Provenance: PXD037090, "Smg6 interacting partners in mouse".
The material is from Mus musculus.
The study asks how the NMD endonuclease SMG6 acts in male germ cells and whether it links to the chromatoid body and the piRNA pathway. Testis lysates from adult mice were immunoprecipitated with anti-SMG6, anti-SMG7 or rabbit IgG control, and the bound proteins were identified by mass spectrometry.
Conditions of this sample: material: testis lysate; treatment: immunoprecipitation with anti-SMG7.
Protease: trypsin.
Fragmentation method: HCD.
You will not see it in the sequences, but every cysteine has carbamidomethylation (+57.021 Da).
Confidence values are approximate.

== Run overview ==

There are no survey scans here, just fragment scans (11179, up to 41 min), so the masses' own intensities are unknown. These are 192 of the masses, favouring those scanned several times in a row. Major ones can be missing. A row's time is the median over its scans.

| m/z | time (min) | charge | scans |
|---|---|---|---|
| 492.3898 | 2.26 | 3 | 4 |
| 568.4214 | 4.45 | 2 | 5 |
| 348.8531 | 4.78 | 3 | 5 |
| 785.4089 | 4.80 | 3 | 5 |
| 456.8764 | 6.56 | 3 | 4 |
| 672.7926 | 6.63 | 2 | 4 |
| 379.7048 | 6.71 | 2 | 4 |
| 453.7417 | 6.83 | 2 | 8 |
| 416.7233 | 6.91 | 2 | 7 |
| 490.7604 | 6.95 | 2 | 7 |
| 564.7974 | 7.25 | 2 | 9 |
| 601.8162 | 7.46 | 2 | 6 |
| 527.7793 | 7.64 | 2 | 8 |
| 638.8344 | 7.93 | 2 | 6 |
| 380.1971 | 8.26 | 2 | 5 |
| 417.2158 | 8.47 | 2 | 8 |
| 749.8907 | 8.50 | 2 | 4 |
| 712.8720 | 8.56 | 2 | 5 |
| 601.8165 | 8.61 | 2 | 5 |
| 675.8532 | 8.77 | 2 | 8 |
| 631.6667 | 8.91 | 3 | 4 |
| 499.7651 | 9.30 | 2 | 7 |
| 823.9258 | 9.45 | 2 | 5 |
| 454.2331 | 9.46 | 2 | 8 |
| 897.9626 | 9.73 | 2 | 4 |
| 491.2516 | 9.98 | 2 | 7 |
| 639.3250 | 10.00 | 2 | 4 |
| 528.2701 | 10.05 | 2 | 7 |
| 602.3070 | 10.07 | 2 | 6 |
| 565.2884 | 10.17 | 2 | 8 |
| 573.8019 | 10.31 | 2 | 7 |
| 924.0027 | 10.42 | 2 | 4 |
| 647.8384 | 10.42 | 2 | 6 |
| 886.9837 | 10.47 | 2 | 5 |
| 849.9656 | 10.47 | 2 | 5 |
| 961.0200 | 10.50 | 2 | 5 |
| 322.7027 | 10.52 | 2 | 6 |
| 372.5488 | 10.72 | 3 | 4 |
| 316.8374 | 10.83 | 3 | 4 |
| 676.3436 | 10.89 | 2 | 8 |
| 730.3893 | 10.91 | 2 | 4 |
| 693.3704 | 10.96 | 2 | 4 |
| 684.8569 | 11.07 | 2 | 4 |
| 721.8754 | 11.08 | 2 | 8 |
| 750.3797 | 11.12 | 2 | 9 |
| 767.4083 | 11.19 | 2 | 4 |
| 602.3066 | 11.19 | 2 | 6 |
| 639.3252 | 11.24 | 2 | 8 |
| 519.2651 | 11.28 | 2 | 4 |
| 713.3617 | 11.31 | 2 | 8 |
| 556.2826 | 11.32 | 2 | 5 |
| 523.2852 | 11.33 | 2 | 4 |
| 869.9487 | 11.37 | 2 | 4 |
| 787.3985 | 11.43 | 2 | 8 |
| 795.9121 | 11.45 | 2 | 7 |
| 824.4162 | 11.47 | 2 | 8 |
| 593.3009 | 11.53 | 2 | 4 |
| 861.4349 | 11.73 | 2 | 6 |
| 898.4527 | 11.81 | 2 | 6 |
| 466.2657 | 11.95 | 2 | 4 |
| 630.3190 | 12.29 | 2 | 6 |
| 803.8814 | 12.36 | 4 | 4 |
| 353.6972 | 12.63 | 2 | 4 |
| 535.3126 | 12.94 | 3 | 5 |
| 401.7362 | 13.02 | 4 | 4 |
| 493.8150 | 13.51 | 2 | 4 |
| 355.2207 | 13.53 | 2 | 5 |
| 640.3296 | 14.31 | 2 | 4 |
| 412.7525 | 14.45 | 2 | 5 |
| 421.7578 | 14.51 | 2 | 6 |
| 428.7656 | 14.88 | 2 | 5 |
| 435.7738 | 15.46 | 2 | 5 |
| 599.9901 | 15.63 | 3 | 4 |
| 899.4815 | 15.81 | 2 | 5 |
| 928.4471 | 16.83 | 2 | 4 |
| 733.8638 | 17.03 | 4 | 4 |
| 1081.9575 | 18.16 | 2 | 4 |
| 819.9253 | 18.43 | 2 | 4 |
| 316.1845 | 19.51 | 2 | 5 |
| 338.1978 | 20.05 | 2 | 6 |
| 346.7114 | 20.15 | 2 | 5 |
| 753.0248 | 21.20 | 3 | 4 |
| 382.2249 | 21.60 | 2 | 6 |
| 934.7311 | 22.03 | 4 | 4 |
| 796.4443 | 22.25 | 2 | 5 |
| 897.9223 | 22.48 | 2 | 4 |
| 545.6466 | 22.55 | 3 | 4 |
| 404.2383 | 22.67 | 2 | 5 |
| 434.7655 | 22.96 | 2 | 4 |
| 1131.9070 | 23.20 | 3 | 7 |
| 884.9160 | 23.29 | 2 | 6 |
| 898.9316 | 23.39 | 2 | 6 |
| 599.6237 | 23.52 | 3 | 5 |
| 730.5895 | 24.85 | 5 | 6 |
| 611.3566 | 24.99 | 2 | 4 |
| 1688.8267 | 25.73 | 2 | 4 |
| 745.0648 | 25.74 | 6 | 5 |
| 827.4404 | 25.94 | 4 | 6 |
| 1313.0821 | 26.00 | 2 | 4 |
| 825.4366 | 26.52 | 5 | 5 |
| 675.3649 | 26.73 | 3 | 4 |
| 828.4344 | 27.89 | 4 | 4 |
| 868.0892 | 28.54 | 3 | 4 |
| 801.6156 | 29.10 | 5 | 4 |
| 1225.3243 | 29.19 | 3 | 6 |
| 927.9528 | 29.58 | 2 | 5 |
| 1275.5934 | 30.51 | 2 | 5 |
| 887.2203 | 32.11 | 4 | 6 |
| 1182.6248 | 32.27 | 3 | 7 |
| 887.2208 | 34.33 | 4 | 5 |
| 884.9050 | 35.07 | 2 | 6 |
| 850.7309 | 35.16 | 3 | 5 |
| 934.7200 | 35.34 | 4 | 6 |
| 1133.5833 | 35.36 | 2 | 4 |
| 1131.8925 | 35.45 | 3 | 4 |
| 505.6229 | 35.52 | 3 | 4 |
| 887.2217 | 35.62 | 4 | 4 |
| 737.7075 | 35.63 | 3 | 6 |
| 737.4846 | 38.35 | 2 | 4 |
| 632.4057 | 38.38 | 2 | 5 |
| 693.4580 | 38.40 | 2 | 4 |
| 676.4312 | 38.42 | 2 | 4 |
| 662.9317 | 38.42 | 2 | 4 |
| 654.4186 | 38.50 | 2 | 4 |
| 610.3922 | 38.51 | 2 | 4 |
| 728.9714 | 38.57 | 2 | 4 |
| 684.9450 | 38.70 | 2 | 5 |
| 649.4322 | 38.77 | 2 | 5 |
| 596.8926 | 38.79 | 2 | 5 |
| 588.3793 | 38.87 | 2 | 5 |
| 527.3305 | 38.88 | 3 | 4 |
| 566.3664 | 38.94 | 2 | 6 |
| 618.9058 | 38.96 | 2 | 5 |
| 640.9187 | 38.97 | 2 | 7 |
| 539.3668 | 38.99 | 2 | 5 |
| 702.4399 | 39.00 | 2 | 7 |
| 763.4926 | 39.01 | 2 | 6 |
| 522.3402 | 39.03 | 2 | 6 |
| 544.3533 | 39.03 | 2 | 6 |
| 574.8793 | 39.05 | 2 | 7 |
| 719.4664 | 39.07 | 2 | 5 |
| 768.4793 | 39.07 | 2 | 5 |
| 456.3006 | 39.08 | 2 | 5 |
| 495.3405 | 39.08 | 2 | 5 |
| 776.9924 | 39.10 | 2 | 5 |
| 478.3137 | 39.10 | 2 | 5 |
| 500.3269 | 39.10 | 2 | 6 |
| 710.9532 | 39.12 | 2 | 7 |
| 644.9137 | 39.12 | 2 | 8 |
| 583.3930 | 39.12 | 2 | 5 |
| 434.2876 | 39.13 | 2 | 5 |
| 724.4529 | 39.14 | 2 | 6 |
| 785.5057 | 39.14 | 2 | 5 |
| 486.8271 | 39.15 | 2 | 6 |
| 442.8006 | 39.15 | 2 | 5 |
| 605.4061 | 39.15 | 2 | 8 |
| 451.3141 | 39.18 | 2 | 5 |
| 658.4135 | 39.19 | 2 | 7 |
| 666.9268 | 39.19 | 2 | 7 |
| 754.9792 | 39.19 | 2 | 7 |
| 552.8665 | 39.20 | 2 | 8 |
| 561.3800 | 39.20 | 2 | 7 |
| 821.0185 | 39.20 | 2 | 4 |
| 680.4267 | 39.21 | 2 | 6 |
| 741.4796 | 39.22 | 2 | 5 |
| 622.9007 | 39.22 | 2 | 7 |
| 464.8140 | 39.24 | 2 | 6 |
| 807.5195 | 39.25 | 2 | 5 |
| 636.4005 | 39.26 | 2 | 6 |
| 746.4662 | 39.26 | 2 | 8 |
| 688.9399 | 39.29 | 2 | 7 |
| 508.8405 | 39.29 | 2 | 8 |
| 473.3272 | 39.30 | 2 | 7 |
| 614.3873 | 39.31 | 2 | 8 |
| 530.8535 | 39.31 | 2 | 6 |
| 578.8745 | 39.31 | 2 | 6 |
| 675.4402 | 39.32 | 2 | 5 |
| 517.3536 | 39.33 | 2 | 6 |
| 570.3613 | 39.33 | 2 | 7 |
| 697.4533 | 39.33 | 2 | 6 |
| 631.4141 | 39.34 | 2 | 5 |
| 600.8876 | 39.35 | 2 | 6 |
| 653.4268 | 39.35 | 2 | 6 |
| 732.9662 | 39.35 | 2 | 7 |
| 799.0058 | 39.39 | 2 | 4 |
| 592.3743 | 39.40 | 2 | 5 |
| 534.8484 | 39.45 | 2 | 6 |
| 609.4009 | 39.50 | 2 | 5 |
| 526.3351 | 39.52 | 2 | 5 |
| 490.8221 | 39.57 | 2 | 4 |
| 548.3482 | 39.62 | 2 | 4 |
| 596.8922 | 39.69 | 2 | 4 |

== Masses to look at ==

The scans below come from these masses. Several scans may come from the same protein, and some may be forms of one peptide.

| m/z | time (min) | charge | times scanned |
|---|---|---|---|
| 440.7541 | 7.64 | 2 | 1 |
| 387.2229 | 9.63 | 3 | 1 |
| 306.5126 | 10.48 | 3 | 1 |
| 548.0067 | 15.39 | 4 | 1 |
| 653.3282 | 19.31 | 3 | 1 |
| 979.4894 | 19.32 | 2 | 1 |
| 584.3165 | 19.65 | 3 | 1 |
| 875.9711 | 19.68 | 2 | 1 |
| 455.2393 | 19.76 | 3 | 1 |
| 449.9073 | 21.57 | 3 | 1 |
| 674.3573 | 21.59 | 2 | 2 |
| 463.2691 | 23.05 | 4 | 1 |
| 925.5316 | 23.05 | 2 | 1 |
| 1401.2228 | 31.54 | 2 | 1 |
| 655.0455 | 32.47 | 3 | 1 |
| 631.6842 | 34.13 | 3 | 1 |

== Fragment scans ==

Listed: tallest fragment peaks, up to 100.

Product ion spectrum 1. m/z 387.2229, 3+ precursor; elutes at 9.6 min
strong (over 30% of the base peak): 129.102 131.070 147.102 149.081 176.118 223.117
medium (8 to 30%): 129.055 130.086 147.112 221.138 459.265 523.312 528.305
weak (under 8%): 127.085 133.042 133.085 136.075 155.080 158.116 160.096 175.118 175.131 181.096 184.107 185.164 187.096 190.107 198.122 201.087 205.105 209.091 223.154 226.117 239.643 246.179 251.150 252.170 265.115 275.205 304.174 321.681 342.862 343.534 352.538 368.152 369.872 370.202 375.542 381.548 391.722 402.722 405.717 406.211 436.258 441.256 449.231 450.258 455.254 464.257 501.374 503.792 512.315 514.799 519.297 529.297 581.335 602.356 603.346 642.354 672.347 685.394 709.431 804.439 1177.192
Assigned peaks:
129.102	y1-H2O
130.086	y1-NH3
133.042	imm. C(cam)
147.112	y1
226.117	b2-NH3
246.179	y2
381.548	parent-NH3+++
402.722	y6++
406.211	y3
449.231	b7-NH3++
450.258	y7-H2O++
459.265	y7++
514.799	y8-NH3++
519.297	y4
523.312	y8++
804.439	y6
Match: NKLRELCVK
Assignment confidence: 0.99
Protein: Nonsense-mediated mRNA decay factor SMG5 (Smg5, Q6ZPY2)

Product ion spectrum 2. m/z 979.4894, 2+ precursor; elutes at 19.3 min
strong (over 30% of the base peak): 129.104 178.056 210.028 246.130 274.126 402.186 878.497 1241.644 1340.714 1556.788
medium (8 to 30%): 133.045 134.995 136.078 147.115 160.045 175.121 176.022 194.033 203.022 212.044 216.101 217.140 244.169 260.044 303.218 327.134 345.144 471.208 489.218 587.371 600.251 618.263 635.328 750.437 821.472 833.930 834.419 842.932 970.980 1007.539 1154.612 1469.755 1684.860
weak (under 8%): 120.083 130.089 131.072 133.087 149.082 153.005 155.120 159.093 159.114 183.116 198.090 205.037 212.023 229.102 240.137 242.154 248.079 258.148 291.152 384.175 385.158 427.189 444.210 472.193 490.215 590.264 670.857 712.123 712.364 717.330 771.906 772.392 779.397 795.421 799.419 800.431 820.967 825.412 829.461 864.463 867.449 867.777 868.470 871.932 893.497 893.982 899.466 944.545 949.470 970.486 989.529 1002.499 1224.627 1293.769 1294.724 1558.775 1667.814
Assigned peaks:
120.083	imm. F
133.045	a1
136.078	imm. Y
175.121	y1
198.090	int. QS-H2O
216.101	int. QS
242.154	int. IQ
246.130	a2
274.126	b2
303.218	y2
327.134	int. QSE-H2O
345.144	int. QSE
384.175	b3-H2O
385.158	b3-NH3
402.186	b3
471.208	b4-H2O
472.193	b4-NH3
489.218	b4
587.371	y5
590.264	a5
600.251	b5-H2O
618.263	b5
670.857	y12++
717.330	b6
750.437	y6
821.472	y7
833.930	y15-H2O++
834.419	y15-NH3++
842.932	y15++
878.497	y8
899.466	y16++
970.486	parent-H2O++
970.980	parent-NH3++
989.529	y9-H2O
1007.539	y9
1154.612	y10
1224.627	y11-NH3
1241.644	y11
1340.714	y12
1469.755	y13
1556.788	y14
1667.814	y15-NH3
1684.860	y15
Match: CIQSEVSFEGAYGNLKR
Assignment confidence: 0.90
Protein: Nonsense-mediated mRNA decay factor SMG5 (Smg5, Q6ZPY2)

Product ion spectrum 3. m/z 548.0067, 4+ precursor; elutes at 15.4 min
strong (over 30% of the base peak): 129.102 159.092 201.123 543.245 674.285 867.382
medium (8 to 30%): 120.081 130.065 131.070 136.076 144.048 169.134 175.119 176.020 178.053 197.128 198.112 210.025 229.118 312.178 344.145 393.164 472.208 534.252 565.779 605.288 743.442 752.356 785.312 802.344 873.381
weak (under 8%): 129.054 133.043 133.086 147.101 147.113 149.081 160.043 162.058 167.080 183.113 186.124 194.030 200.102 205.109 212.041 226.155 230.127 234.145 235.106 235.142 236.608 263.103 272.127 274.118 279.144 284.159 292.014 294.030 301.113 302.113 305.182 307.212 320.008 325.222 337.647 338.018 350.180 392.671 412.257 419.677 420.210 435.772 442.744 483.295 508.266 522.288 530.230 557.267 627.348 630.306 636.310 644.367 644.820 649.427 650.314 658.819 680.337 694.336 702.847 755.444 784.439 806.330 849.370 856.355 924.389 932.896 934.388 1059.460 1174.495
Assigned peaks:
133.043	imm. C(cam)
159.092	imm. W
175.119	y1
226.155	b2
236.608	y3++
272.127	y4++
284.159	int. PVS
307.212	b3-H2O
312.178	y2
325.222	b3
337.647	y5++
393.164	y6-NH3++
412.257	b4
442.744	b9++
472.208	y3
483.295	b5
508.266	b10++
530.230	y8++
543.245	y4
557.267	b11-NH3++
565.779	b11++
627.348	b7
658.819	b12++
674.285	y5
694.336	b13++
755.444	b8
785.312	y6-NH3
802.344	y6
856.355	y7-NH3
873.381	y7
924.389	y16-NH3++
932.896	y16++
1059.460	y8
1174.495	y9
Match: KPVSASGKEMDWAQMACHR
Assignment confidence: 0.99
Protein: Nonsense-mediated mRNA decay factor SMG5 (Smg5, Q6ZPY2)

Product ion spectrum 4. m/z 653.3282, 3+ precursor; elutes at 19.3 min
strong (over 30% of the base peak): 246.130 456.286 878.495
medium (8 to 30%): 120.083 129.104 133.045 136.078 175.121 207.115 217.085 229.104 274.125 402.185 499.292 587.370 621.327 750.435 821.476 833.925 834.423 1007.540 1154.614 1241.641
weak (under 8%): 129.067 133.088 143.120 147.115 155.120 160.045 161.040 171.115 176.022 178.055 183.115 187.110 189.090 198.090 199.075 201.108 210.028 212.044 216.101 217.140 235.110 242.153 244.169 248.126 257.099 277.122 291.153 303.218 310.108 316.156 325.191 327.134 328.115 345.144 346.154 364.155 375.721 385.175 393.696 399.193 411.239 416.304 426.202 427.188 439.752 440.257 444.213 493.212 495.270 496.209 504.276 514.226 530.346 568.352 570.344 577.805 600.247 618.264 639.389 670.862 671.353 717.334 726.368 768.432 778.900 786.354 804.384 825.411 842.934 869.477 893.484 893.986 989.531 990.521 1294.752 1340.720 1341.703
The same neutral mass as scan 2, at another charge and at about the same time. Recurring here: that scan's y7, y8, y9, y10, y11, y12, y12++ and y15++.
Assigned peaks:
120.083	imm. F
129.067	int. GA
133.045	a1
136.078	imm. Y
175.121	y1
187.110	int. VS
189.090	int. SE-CO
198.090	int. QS-H2O
199.075	int. SE-H2O
207.115	int. SF-CO
216.101	int. QS
217.085	int. SE
235.110	int. SF
242.153	int. IQ
246.130	a2
274.125	b2
277.122	int. FE
303.218	y2
316.156	int. SEV
327.134	int. QSE-H2O
345.144	int. QSE
364.155	int. SFE
375.721	y6++
402.185	b3
411.239	y7++
416.304	y3
439.752	y8++
440.257	y8++ iso1
444.213	int. QSEV
495.270	y9-H2O++
504.276	y9++
530.346	y4
570.344	y5-NH3
577.805	y10++
587.370	y5
600.247	b5-H2O
618.264	b5
621.327	y11++
670.862	y12++
717.334	b6
750.435	y6
778.900	y14++
786.354	b7-H2O
821.476	y7
833.925	y15-H2O++
834.423	y15-NH3++
842.934	y15++
878.495	y8
989.531	y9-H2O
990.521	y9-NH3
1007.540	y9
1154.614	y10
1241.641	y11
1340.720	y12
Match: CIQSEVSFEGAYGNLKR
Assignment confidence: 0.90
Protein: Nonsense-mediated mRNA decay factor SMG5 (Smg5, Q6ZPY2)

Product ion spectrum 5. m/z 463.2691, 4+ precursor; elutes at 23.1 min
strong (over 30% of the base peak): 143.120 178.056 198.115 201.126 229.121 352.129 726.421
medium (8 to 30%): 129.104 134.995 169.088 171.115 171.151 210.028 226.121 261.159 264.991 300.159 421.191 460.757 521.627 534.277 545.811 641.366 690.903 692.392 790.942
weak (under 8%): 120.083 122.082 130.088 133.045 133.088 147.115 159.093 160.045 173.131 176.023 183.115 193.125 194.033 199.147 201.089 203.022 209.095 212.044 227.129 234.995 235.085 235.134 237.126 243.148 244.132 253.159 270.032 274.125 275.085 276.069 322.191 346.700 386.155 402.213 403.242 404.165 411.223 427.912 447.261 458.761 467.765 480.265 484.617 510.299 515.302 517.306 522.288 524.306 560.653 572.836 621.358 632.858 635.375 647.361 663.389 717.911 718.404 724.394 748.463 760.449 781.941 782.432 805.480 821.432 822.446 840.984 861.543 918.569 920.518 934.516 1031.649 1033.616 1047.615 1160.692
Assigned peaks:
129.104	y1-H2O
130.088	y1-NH3
133.045	imm. C(cam)
143.120	a2
147.115	y1
171.115	b2
243.148	y2-H2O
244.132	y2-NH3
261.159	y2
300.159	int. VEA
404.165	y3-NH3
421.191	y3
427.912	y10+++
484.617	y12+++
522.288	int. HRLD
534.277	y4
545.811	b10++
560.653	y14+++
572.836	y9++
632.858	y10-NH3++
641.366	y10++
647.361	y5
690.903	y11++
717.911	y12-NH3++
726.421	y12++
760.449	y6
781.941	y13-H2O++
782.432	y13-NH3++
790.942	y13++
Match: AVVEAVHRLDLILCNK
Assignment confidence: 0.90
Protein: Nonsense-mediated mRNA decay factor SMG5 (Smg5, Q6ZPY2)

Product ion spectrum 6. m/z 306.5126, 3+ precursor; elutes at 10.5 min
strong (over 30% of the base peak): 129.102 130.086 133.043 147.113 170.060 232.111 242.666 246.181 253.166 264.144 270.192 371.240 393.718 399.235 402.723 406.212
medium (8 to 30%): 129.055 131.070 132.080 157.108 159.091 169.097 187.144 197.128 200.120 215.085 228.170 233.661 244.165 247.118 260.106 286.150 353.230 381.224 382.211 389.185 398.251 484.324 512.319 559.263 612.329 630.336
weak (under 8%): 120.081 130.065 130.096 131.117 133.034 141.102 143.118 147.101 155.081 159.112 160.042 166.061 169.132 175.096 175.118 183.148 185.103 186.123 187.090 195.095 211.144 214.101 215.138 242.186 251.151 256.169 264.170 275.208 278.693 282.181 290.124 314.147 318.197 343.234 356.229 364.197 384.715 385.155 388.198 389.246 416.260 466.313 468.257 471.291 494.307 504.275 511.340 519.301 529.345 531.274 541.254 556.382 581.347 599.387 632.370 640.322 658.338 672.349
Compared with scan 1, the neutral mass is about 242.13 Da lighter. Recurring here: scan 1's y1, y2, y3, y4 and y6++.
Assigned peaks:
129.102	y1-H2O
130.086	y1-NH3
133.043	imm. C(cam)
147.113	y1
195.095	y3-NH3++
200.120	b3++
228.170	y2-H2O
232.111	int. CV-CO
246.181	y2
253.166	b2-NH3
260.106	int. CV
270.192	b2
286.150	int. RE
371.240	a3
381.224	b3-H2O
382.211	b3-NH3
388.198	y3-H2O
389.185	y3-NH3
393.718	y6-H2O++
399.235	b3
402.723	y6++
406.212	y3
484.324	a4
494.307	b4-H2O
512.319	b4
519.301	y4
559.263	int. RELC
672.349	b5
Match: LRELCVK
Assignment confidence: 0.99
Protein: Nonsense-mediated mRNA decay factor SMG5 (Smg5, Q6ZPY2)

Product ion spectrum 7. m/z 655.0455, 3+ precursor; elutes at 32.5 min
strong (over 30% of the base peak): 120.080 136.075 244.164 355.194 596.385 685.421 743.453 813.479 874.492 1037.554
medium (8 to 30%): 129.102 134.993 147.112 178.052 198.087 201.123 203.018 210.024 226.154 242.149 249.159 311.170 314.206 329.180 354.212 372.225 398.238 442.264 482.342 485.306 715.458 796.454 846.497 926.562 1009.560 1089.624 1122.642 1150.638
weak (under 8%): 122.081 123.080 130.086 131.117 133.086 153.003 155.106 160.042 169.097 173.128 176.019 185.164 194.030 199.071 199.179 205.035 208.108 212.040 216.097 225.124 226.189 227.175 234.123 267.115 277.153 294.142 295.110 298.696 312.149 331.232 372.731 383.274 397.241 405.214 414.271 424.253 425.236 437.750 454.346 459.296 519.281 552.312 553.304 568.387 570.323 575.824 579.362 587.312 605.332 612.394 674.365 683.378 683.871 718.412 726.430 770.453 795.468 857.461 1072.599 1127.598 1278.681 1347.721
Assigned peaks:
120.080	imm. F
129.102	y1-H2O
130.086	y1-NH3
136.075	imm. Y
147.112	y1
173.128	int. SL-CO
198.087	int. QS-H2O
199.179	int. LL-CO
201.123	int. SL
216.097	int. QS
226.154	y2-H2O
227.175	int. LL
242.149	int. LQ
244.164	y2
249.159	int. YL-CO
267.115	int. MY-CO
277.153	int. YL
295.110	int. MY
298.696	b5++
311.170	int. LQS-H2O
314.206	int. SLL
329.180	int. LQS
354.212	y3-H2O
355.194	y3-NH3
372.225	y3
383.274	b3
398.238	y7-H2O++
405.214	int. YLQ
437.750	b7++
442.264	int. LQSL
454.346	a4
482.342	b4
485.306	y4
519.281	b8++
568.387	a5
575.824	b9++
579.362	b5-NH3
596.385	b5
674.365	b11-H2O++
685.421	y6
715.458	a6
726.430	b6-NH3
743.453	b6
795.468	y7-H2O
796.454	b13++
813.479	y7
846.497	a7
857.461	b7-NH3
874.492	b7
926.562	y8
1009.560	a8
1037.554	b8
1072.599	y9-NH3
1089.624	y9
1122.642	a9
1150.638	b9
1347.721	b11-H2O
Match: RLLVNFMYLQSLLQPK
Assignment confidence: 0.99
Protein: Nonsense-mediated mRNA decay factor SMG5 (Smg5, Q6ZPY2)

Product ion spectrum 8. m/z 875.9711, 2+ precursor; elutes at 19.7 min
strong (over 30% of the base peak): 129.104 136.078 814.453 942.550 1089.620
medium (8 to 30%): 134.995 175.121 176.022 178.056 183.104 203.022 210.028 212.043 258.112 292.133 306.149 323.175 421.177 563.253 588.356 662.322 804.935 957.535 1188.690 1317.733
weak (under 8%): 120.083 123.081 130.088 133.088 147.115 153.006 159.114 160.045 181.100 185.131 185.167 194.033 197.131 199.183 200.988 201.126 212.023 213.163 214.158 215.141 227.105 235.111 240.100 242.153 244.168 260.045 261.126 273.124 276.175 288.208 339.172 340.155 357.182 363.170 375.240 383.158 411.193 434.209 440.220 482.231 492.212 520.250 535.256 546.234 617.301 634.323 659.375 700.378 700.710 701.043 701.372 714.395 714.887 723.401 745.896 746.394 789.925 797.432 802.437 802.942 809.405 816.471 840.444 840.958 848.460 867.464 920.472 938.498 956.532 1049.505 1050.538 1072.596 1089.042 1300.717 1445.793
Assigned peaks:
120.083	imm. F
136.078	imm. Y
175.121	y1
201.126	int. SL
227.105	int. PE
235.111	int. AY
240.100	int. QE-H2O
258.112	int. QE
276.175	int. FK
288.208	y2
292.133	int. YQ
306.149	b3
339.172	int. QEV-H2O
357.182	int. QEV
363.170	int. AYQ
375.240	y3
421.177	int. YQE
434.209	b4
440.220	int. PENV
492.212	int. AYQE
520.250	int. YQEV
535.256	a5
563.253	b5
588.356	y5
634.323	a6
659.375	y11++
662.322	b6
700.378	y6-NH3
714.395	y12-H2O++
714.887	y12-NH3++
723.401	y12++
797.432	y7-NH3
804.935	y13++
814.453	y7
867.464	parent-NH3++
920.472	b8-NH3
942.550	y8
1072.596	y9-NH3
1089.620	y9
1188.690	y10
1300.717	y11-NH3
1317.733	y11
1445.793	y12
Match: AAYQEVFKPENVSLR
Assignment confidence: 0.90
Protein: Nonsense-mediated mRNA decay factor SMG5 (Smg5, Q6ZPY2)

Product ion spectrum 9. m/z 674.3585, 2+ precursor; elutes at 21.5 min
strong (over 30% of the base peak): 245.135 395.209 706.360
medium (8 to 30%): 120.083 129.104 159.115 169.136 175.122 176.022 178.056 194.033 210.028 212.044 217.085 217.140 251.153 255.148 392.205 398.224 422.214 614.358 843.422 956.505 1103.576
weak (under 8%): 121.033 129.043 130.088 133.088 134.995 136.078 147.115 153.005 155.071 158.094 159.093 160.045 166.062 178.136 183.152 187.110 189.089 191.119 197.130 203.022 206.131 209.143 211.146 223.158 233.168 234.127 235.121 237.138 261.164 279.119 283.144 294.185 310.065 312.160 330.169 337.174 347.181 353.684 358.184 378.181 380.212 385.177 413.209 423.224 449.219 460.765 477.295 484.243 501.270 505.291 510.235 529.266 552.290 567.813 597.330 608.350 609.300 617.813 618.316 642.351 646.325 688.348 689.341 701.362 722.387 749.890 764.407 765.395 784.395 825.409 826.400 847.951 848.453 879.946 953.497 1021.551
Assigned peaks:
120.083	imm. F
136.078	imm. Y
158.094	y1-NH3
169.136	int. PV-CO
175.122	y1
197.130	int. PV
217.140	a2
223.158	int. LH-CO
233.168	int. FL-CO
235.121	int. HP
245.135	b2
251.153	int. LH
261.164	int. FL
279.119	int. MF
312.160	int. PVD
353.684	y6++
378.181	y3-NH3
392.205	b3
395.209	y3
398.224	int. FLH
413.209	y7-H2O++
422.214	y7++
449.219	int. HPVD
477.295	a4
505.291	b4
510.235	y4
529.266	int. MFLH
552.290	y9++
614.358	a5
617.813	y10++
618.316	y10++ iso1
642.351	b5
688.348	y6-H2O
706.360	y6
825.409	y7-H2O
826.400	y7-NH3
843.422	y7
953.497	b8
956.505	y8
1103.576	y9
Match: LMFLHPVDYGR
Assignment confidence: 0.90
Protein: Nonsense-mediated mRNA decay factor SMG5 (Smg5, Q6ZPY2)

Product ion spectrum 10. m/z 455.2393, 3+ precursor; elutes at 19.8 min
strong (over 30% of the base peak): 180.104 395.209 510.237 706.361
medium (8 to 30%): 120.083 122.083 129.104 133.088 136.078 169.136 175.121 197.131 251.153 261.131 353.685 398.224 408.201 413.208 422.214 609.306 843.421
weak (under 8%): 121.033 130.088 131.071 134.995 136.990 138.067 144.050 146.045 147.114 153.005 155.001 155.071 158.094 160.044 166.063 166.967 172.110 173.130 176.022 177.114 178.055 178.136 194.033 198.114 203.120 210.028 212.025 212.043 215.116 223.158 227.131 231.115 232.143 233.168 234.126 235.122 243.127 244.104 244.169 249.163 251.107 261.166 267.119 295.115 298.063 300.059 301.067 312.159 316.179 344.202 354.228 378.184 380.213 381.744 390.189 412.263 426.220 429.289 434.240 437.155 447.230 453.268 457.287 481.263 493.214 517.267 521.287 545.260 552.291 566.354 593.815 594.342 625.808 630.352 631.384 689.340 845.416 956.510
Compared with scan 9, this peptide measures about 15.99 Da heavier. The peaks in common include scan 9's y3, y4, y6, y6++, y7, y7++, y8 and y9++. Moved by the same mass, divided by the ion's charge: that scan's b2 to 261.131, b3 to 408.201, b4 to 521.287, y10++ to 625.808.
Assigned peaks:
120.083	imm. F
136.078	imm. Y
158.094	y1-NH3
175.121	y1
197.131	b2-CH4SO
215.116	y2-NH3
223.158	int. LH-CO
232.143	y2
235.122	int. HP
251.153	int. LH
261.131	b2
267.119	int. M(ox)F-CO
295.115	int. M(ox)F
312.159	int. PVD
344.202	b3-CH4SO
353.685	y6++
378.184	y3-NH3
390.189	b3-H2O
395.209	y3
398.224	int. FLH
408.201	b3
413.208	y7-H2O++
422.214	y7++
457.287	b4-CH4SO
493.214	y4-NH3
510.237	y4
521.287	b4
545.260	int. M(ox)FLH
552.291	y9++
593.815	y10-CH4SO++
609.306	y5
625.808	y10++
689.340	y6-NH3
706.361	y6
843.421	y7
956.510	y8
Match: LM(ox)FLHPVDYGR
Assignment confidence: 0.90
Protein: Nonsense-mediated mRNA decay factor SMG5 (Smg5, Q6ZPY2)

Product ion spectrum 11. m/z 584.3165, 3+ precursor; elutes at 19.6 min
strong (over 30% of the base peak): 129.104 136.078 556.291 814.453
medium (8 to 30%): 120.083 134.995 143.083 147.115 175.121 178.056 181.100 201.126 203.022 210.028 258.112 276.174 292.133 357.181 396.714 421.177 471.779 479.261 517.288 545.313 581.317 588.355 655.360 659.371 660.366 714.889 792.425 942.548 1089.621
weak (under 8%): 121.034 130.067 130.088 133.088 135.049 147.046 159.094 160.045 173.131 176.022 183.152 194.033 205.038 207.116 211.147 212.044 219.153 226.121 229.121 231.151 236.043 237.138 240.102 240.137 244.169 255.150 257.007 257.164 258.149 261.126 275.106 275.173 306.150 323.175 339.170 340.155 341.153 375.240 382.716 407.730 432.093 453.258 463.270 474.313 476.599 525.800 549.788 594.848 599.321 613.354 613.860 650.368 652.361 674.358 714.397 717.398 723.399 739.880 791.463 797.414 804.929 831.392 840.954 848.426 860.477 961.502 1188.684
The same neutral mass as scan 8, in a different charge state and at about the same time. The peaks in common include that scan's y5, y7, y8, y9, y10, y11++, y12++ and y13++.
Assigned peaks:
120.083	imm. F
136.078	imm. Y
143.083	b2
175.121	y1
306.150	b3
339.170	int. QEV-H2O
341.153	int. PEN
357.181	int. QEV
375.240	y3
407.730	y7++
421.177	int. YQE
471.779	y8++
474.313	y4
545.313	y9++
588.355	y5
594.848	y10++
650.368	y11-H2O++
659.371	y11++
714.397	y12-H2O++
714.889	y12-NH3++
717.398	y6
723.399	y12++
804.929	y13++
814.453	y7
942.548	y8
1089.621	y9
1188.684	y10
Match: AAYQEVFKPENVSLR
Assignment confidence: 0.90
Protein: Nonsense-mediated mRNA decay factor SMG5 (Smg5, Q6ZPY2)
Probable second peptide in the scan: NRGLDVHIQQWMQK (3+, m/z 584.98): y1 147.115, y2 275.173, b5 556.291, b6 655.360, b7 792.425, y6 848.426, y7 961.502

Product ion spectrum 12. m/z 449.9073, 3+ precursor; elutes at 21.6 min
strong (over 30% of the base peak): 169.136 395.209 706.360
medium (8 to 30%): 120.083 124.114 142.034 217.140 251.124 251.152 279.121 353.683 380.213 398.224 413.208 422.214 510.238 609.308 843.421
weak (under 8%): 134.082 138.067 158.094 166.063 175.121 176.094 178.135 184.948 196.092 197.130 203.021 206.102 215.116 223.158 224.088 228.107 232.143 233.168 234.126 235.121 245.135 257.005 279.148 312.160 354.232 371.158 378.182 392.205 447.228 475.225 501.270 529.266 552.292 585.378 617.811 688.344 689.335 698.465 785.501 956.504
The same neutral mass as scan 9, at another charge and at about the same time. Shared peaks include scan 9's y4, y6, y6++, y7, y7++, y8, y9++ and y10++.
Assigned peaks:
120.083	imm. F
158.094	y1-NH3
169.136	int. PV-CO
175.121	y1
197.130	int. PV
215.116	y2-NH3
217.140	a2
223.158	int. LH-CO
232.143	y2
235.121	int. HP
245.135	b2
251.124	int. MF-CO
251.152	int. LH
279.121	int. MF
312.160	int. PVD
353.683	y6++
378.182	y3-NH3
392.205	b3
395.209	y3
398.224	int. FLH
413.208	y7-H2O++
422.214	y7++
475.225	int. PVDY
510.238	y4
529.266	int. MFLH
552.292	y9++
609.308	y5
617.811	y10++
688.344	y6-H2O
689.335	y6-NH3
706.360	y6
843.421	y7
956.504	y8
Match: LMFLHPVDYGR
Assignment confidence: 0.90
Protein: Nonsense-mediated mRNA decay factor SMG5 (Smg5, Q6ZPY2)

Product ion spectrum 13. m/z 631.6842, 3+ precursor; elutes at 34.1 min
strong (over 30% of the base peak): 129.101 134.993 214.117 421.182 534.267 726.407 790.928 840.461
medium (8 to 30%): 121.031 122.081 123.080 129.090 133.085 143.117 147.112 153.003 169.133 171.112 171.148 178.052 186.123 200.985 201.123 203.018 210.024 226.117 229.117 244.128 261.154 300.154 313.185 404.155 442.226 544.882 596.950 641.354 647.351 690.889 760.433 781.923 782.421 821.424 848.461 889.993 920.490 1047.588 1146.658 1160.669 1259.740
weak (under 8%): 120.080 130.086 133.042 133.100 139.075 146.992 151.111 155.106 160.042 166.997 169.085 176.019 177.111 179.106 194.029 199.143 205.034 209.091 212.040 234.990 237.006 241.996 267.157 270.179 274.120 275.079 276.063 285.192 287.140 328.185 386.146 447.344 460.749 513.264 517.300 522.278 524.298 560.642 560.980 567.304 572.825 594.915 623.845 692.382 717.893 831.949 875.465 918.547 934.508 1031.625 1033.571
Compared with scan 5, the neutral mass is about 42.98 Da heavier. Recurring here: scan 5's y5, y6, y9++, y10++, y11++, y12++, y13++ and y14+++. Moved by the same mass, divided by the ion's charge: that scan's b10++ to 567.304.
Assigned peaks:
129.101	y1-H2O
130.086	y1-NH3
133.042	imm. C(cam)
143.117	int. AV-CO
147.112	y1
171.112	int. AV
171.148	int. VV-CO
186.123	a2
199.143	int. VV
201.123	int. VE-CO
214.117	b2
229.117	int. VE
244.128	y2-NH3
261.154	y2
274.120	int. LC
275.079	int. CN
285.192	a3
300.154	int. VEA
313.185	b3
328.185	int. VVE
404.155	y3-NH3
421.182	y3
442.226	b4
513.264	b5
522.278	int. HRLD
534.267	y4
560.642	y14+++
560.980	y14+++ iso1
567.304	b10++
572.825	y9++
623.845	b11++
641.354	y10++
647.351	y5
690.889	y11++
717.893	y12-NH3++
726.407	y12++
760.433	y6
781.923	y13-H2O++
782.421	y13-NH3++
790.928	y13++
831.949	y14-NH3++
840.461	y14++
875.465	y7
889.993	y15++
Match: (carb)-AVVEAVHRLDLILCNK
Assignment confidence: 0.85
Protein: Nonsense-mediated mRNA decay factor SMG5 (Smg5, Q6ZPY2)

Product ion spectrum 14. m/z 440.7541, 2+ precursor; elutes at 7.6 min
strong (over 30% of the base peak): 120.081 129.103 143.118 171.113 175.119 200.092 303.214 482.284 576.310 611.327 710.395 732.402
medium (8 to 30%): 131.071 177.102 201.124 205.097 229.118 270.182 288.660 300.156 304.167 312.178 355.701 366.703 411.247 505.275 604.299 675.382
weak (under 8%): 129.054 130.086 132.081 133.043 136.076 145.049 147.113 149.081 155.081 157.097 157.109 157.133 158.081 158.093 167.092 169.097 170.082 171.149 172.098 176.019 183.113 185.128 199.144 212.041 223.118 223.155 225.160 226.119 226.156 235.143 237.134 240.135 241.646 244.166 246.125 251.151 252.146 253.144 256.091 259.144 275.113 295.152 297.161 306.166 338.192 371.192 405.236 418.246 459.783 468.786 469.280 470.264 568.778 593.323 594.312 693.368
Against scan 5, this peptide measures about 969.55 Da lighter. The peaks in common include scan 5's b2. Moved by the same mass, divided by the ion's charge: that scan's y12++ to 241.646 (y4++ here), y13++ to 306.166 (y5++ here).
Assigned peaks:
143.118	a2
157.109	y1-H2O
158.093	y1-NH3
171.113	b2
171.149	int. VV-CO
175.119	y1
199.144	int. VV
201.124	int. VE-CO
229.118	int. VE
237.134	int. VH
241.646	y4++
270.182	b3
295.152	y2-NH3
297.161	y5-H2O++
300.156	int. VEA
306.166	y5++
312.178	y2
355.701	y6++
405.236	y7++
411.247	y3
470.264	b5
482.284	y4
593.323	y5-H2O
611.327	y5
693.368	y6-NH3
710.395	y6
Match: AVVEAVHR
Assignment confidence: 0.99
Protein: Nonsense-mediated mRNA decay factor SMG5 (Smg5, Q6ZPY2)

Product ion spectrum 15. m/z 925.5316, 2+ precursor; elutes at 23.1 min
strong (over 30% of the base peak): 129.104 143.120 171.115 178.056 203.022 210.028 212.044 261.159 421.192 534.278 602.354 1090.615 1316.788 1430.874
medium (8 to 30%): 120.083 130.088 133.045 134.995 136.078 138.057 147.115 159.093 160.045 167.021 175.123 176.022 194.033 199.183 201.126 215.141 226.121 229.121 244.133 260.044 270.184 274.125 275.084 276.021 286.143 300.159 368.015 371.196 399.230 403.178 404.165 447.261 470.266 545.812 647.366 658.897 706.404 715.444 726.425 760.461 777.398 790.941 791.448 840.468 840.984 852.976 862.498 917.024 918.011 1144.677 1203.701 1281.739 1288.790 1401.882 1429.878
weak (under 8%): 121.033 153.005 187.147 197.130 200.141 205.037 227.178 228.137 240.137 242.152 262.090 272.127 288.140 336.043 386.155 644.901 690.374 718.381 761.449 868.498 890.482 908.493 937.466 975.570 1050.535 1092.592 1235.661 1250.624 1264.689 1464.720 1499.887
Same neutral mass as scan 5, in a different charge state and at about the same time. Shared peaks include scan 5's b10++, y1, y2, y3, y4, y5, y12++ and y13++.
Assigned peaks:
129.104	y1-H2O
130.088	y1-NH3
133.045	imm. C(cam)
143.120	a2
147.115	y1
171.115	b2
244.133	y2-NH3
261.159	y2
270.184	b3
300.159	int. VEA
399.230	b4
403.178	y3-H2O
404.165	y3-NH3
421.192	y3
470.266	b5
534.278	y4
545.812	b10++
602.354	b11++
647.366	y5
658.897	b12++
706.404	b7
715.444	b13++
726.425	y12++
790.941	y13++
791.448	y13++ iso1
862.498	b8
917.024	parent-NH3++
1090.615	b10
1144.677	y9
1203.701	b11
1264.689	y10-NH3
1281.739	y10
1288.790	a12
1316.788	b12
1401.882	a13
1429.878	b13
1430.874	b13 iso1
Match: AVVEAVHRLDLILCNK
Assignment confidence: 0.90
Protein: Nonsense-mediated mRNA decay factor SMG5 (Smg5, Q6ZPY2)

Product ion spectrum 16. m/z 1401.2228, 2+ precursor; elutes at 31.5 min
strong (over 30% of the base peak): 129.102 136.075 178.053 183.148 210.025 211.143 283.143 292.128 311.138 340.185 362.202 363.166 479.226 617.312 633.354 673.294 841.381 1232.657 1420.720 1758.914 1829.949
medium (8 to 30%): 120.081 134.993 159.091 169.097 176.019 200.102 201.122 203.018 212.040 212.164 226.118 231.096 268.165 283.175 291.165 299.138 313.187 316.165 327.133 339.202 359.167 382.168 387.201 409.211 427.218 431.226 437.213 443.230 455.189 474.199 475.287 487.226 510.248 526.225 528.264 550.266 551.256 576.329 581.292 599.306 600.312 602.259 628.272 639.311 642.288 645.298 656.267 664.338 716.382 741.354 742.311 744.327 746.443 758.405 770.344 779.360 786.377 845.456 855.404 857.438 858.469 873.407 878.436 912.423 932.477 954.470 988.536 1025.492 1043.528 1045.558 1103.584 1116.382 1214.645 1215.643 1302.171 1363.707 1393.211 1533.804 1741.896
Assigned peaks:
120.081	imm. F
129.102	y1-H2O
136.075	imm. Y
268.165	int. VAP
283.143	a2
291.165	y3
311.138	b2
313.187	int. QAL
339.202	int. PQI
359.167	int. PFN
362.202	y4
363.166	int. YQA
455.189	int. YYQ
474.199	b3
475.287	y5
487.226	int. PFNQ
526.225	int. YYQA
576.329	y6
600.312	int. PFNQL
602.259	b4
633.354	y7
645.298	a5
656.267	b5-NH3
673.294	b5
746.443	y8
758.405	y15-H2O++
786.377	b6
855.404	b7-H2O
873.407	b7
954.470	b8-H2O
988.536	y10
1214.645	y12-H2O
1215.643	y12-NH3
1232.657	y12
1363.707	y13
1420.720	y14
1533.804	y15
1741.896	y17-NH3
1758.914	y17
1829.949	y18
Match: FYYQALSVAPQIGMPFNQLGTLAGSK
Assignment confidence: 0.99
Protein: Nonsense-mediated mRNA decay factor SMG5 (Smg5, Q6ZPY2)

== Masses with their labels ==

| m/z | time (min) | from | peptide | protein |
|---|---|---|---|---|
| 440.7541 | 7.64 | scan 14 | AVVEAVHR | Smg5 |
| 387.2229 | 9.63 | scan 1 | NKLRELCVK | Smg5 |
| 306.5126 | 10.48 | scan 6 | LRELCVK | Smg5 |
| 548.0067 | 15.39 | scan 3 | KPVSASGKEMDWAQMACHR | Smg5 |
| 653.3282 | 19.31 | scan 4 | CIQSEVSFEGAYGNLKR | Smg5 |
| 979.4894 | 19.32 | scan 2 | CIQSEVSFEGAYGNLKR | Smg5 |
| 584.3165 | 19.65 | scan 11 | AAYQEVFKPENVSLR | Smg5 |
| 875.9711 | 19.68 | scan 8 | AAYQEVFKPENVSLR | Smg5 |
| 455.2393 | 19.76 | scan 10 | LM(ox)FLHPVDYGR | Smg5 |
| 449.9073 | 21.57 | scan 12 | LMFLHPVDYGR | Smg5 |
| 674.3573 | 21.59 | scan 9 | LMFLHPVDYGR | Smg5 |
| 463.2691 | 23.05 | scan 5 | AVVEAVHRLDLILCNK | Smg5 |
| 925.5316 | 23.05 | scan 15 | AVVEAVHRLDLILCNK | Smg5 |
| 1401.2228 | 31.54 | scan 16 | FYYQALSVAPQIGMPFNQLGTLAGSK | Smg5 |
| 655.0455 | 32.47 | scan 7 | RLLVNFMYLQSLLQPK | Smg5 |
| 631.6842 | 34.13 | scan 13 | (carb)-AVVEAVHRLDLILCNK | Smg5 |

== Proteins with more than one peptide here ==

- Scans 1, 2, 3, 4, 5, 6, 7, 8, 9, 10, 11, 12, 13, 14, 15 and 16: 10 peptides of Nonsense-mediated mRNA decay factor SMG5 (Smg5, Q6ZPY2). These scans cover residues 26-76, 155-173, 200-225, 238-254 and 286-301 of its 1017 residues.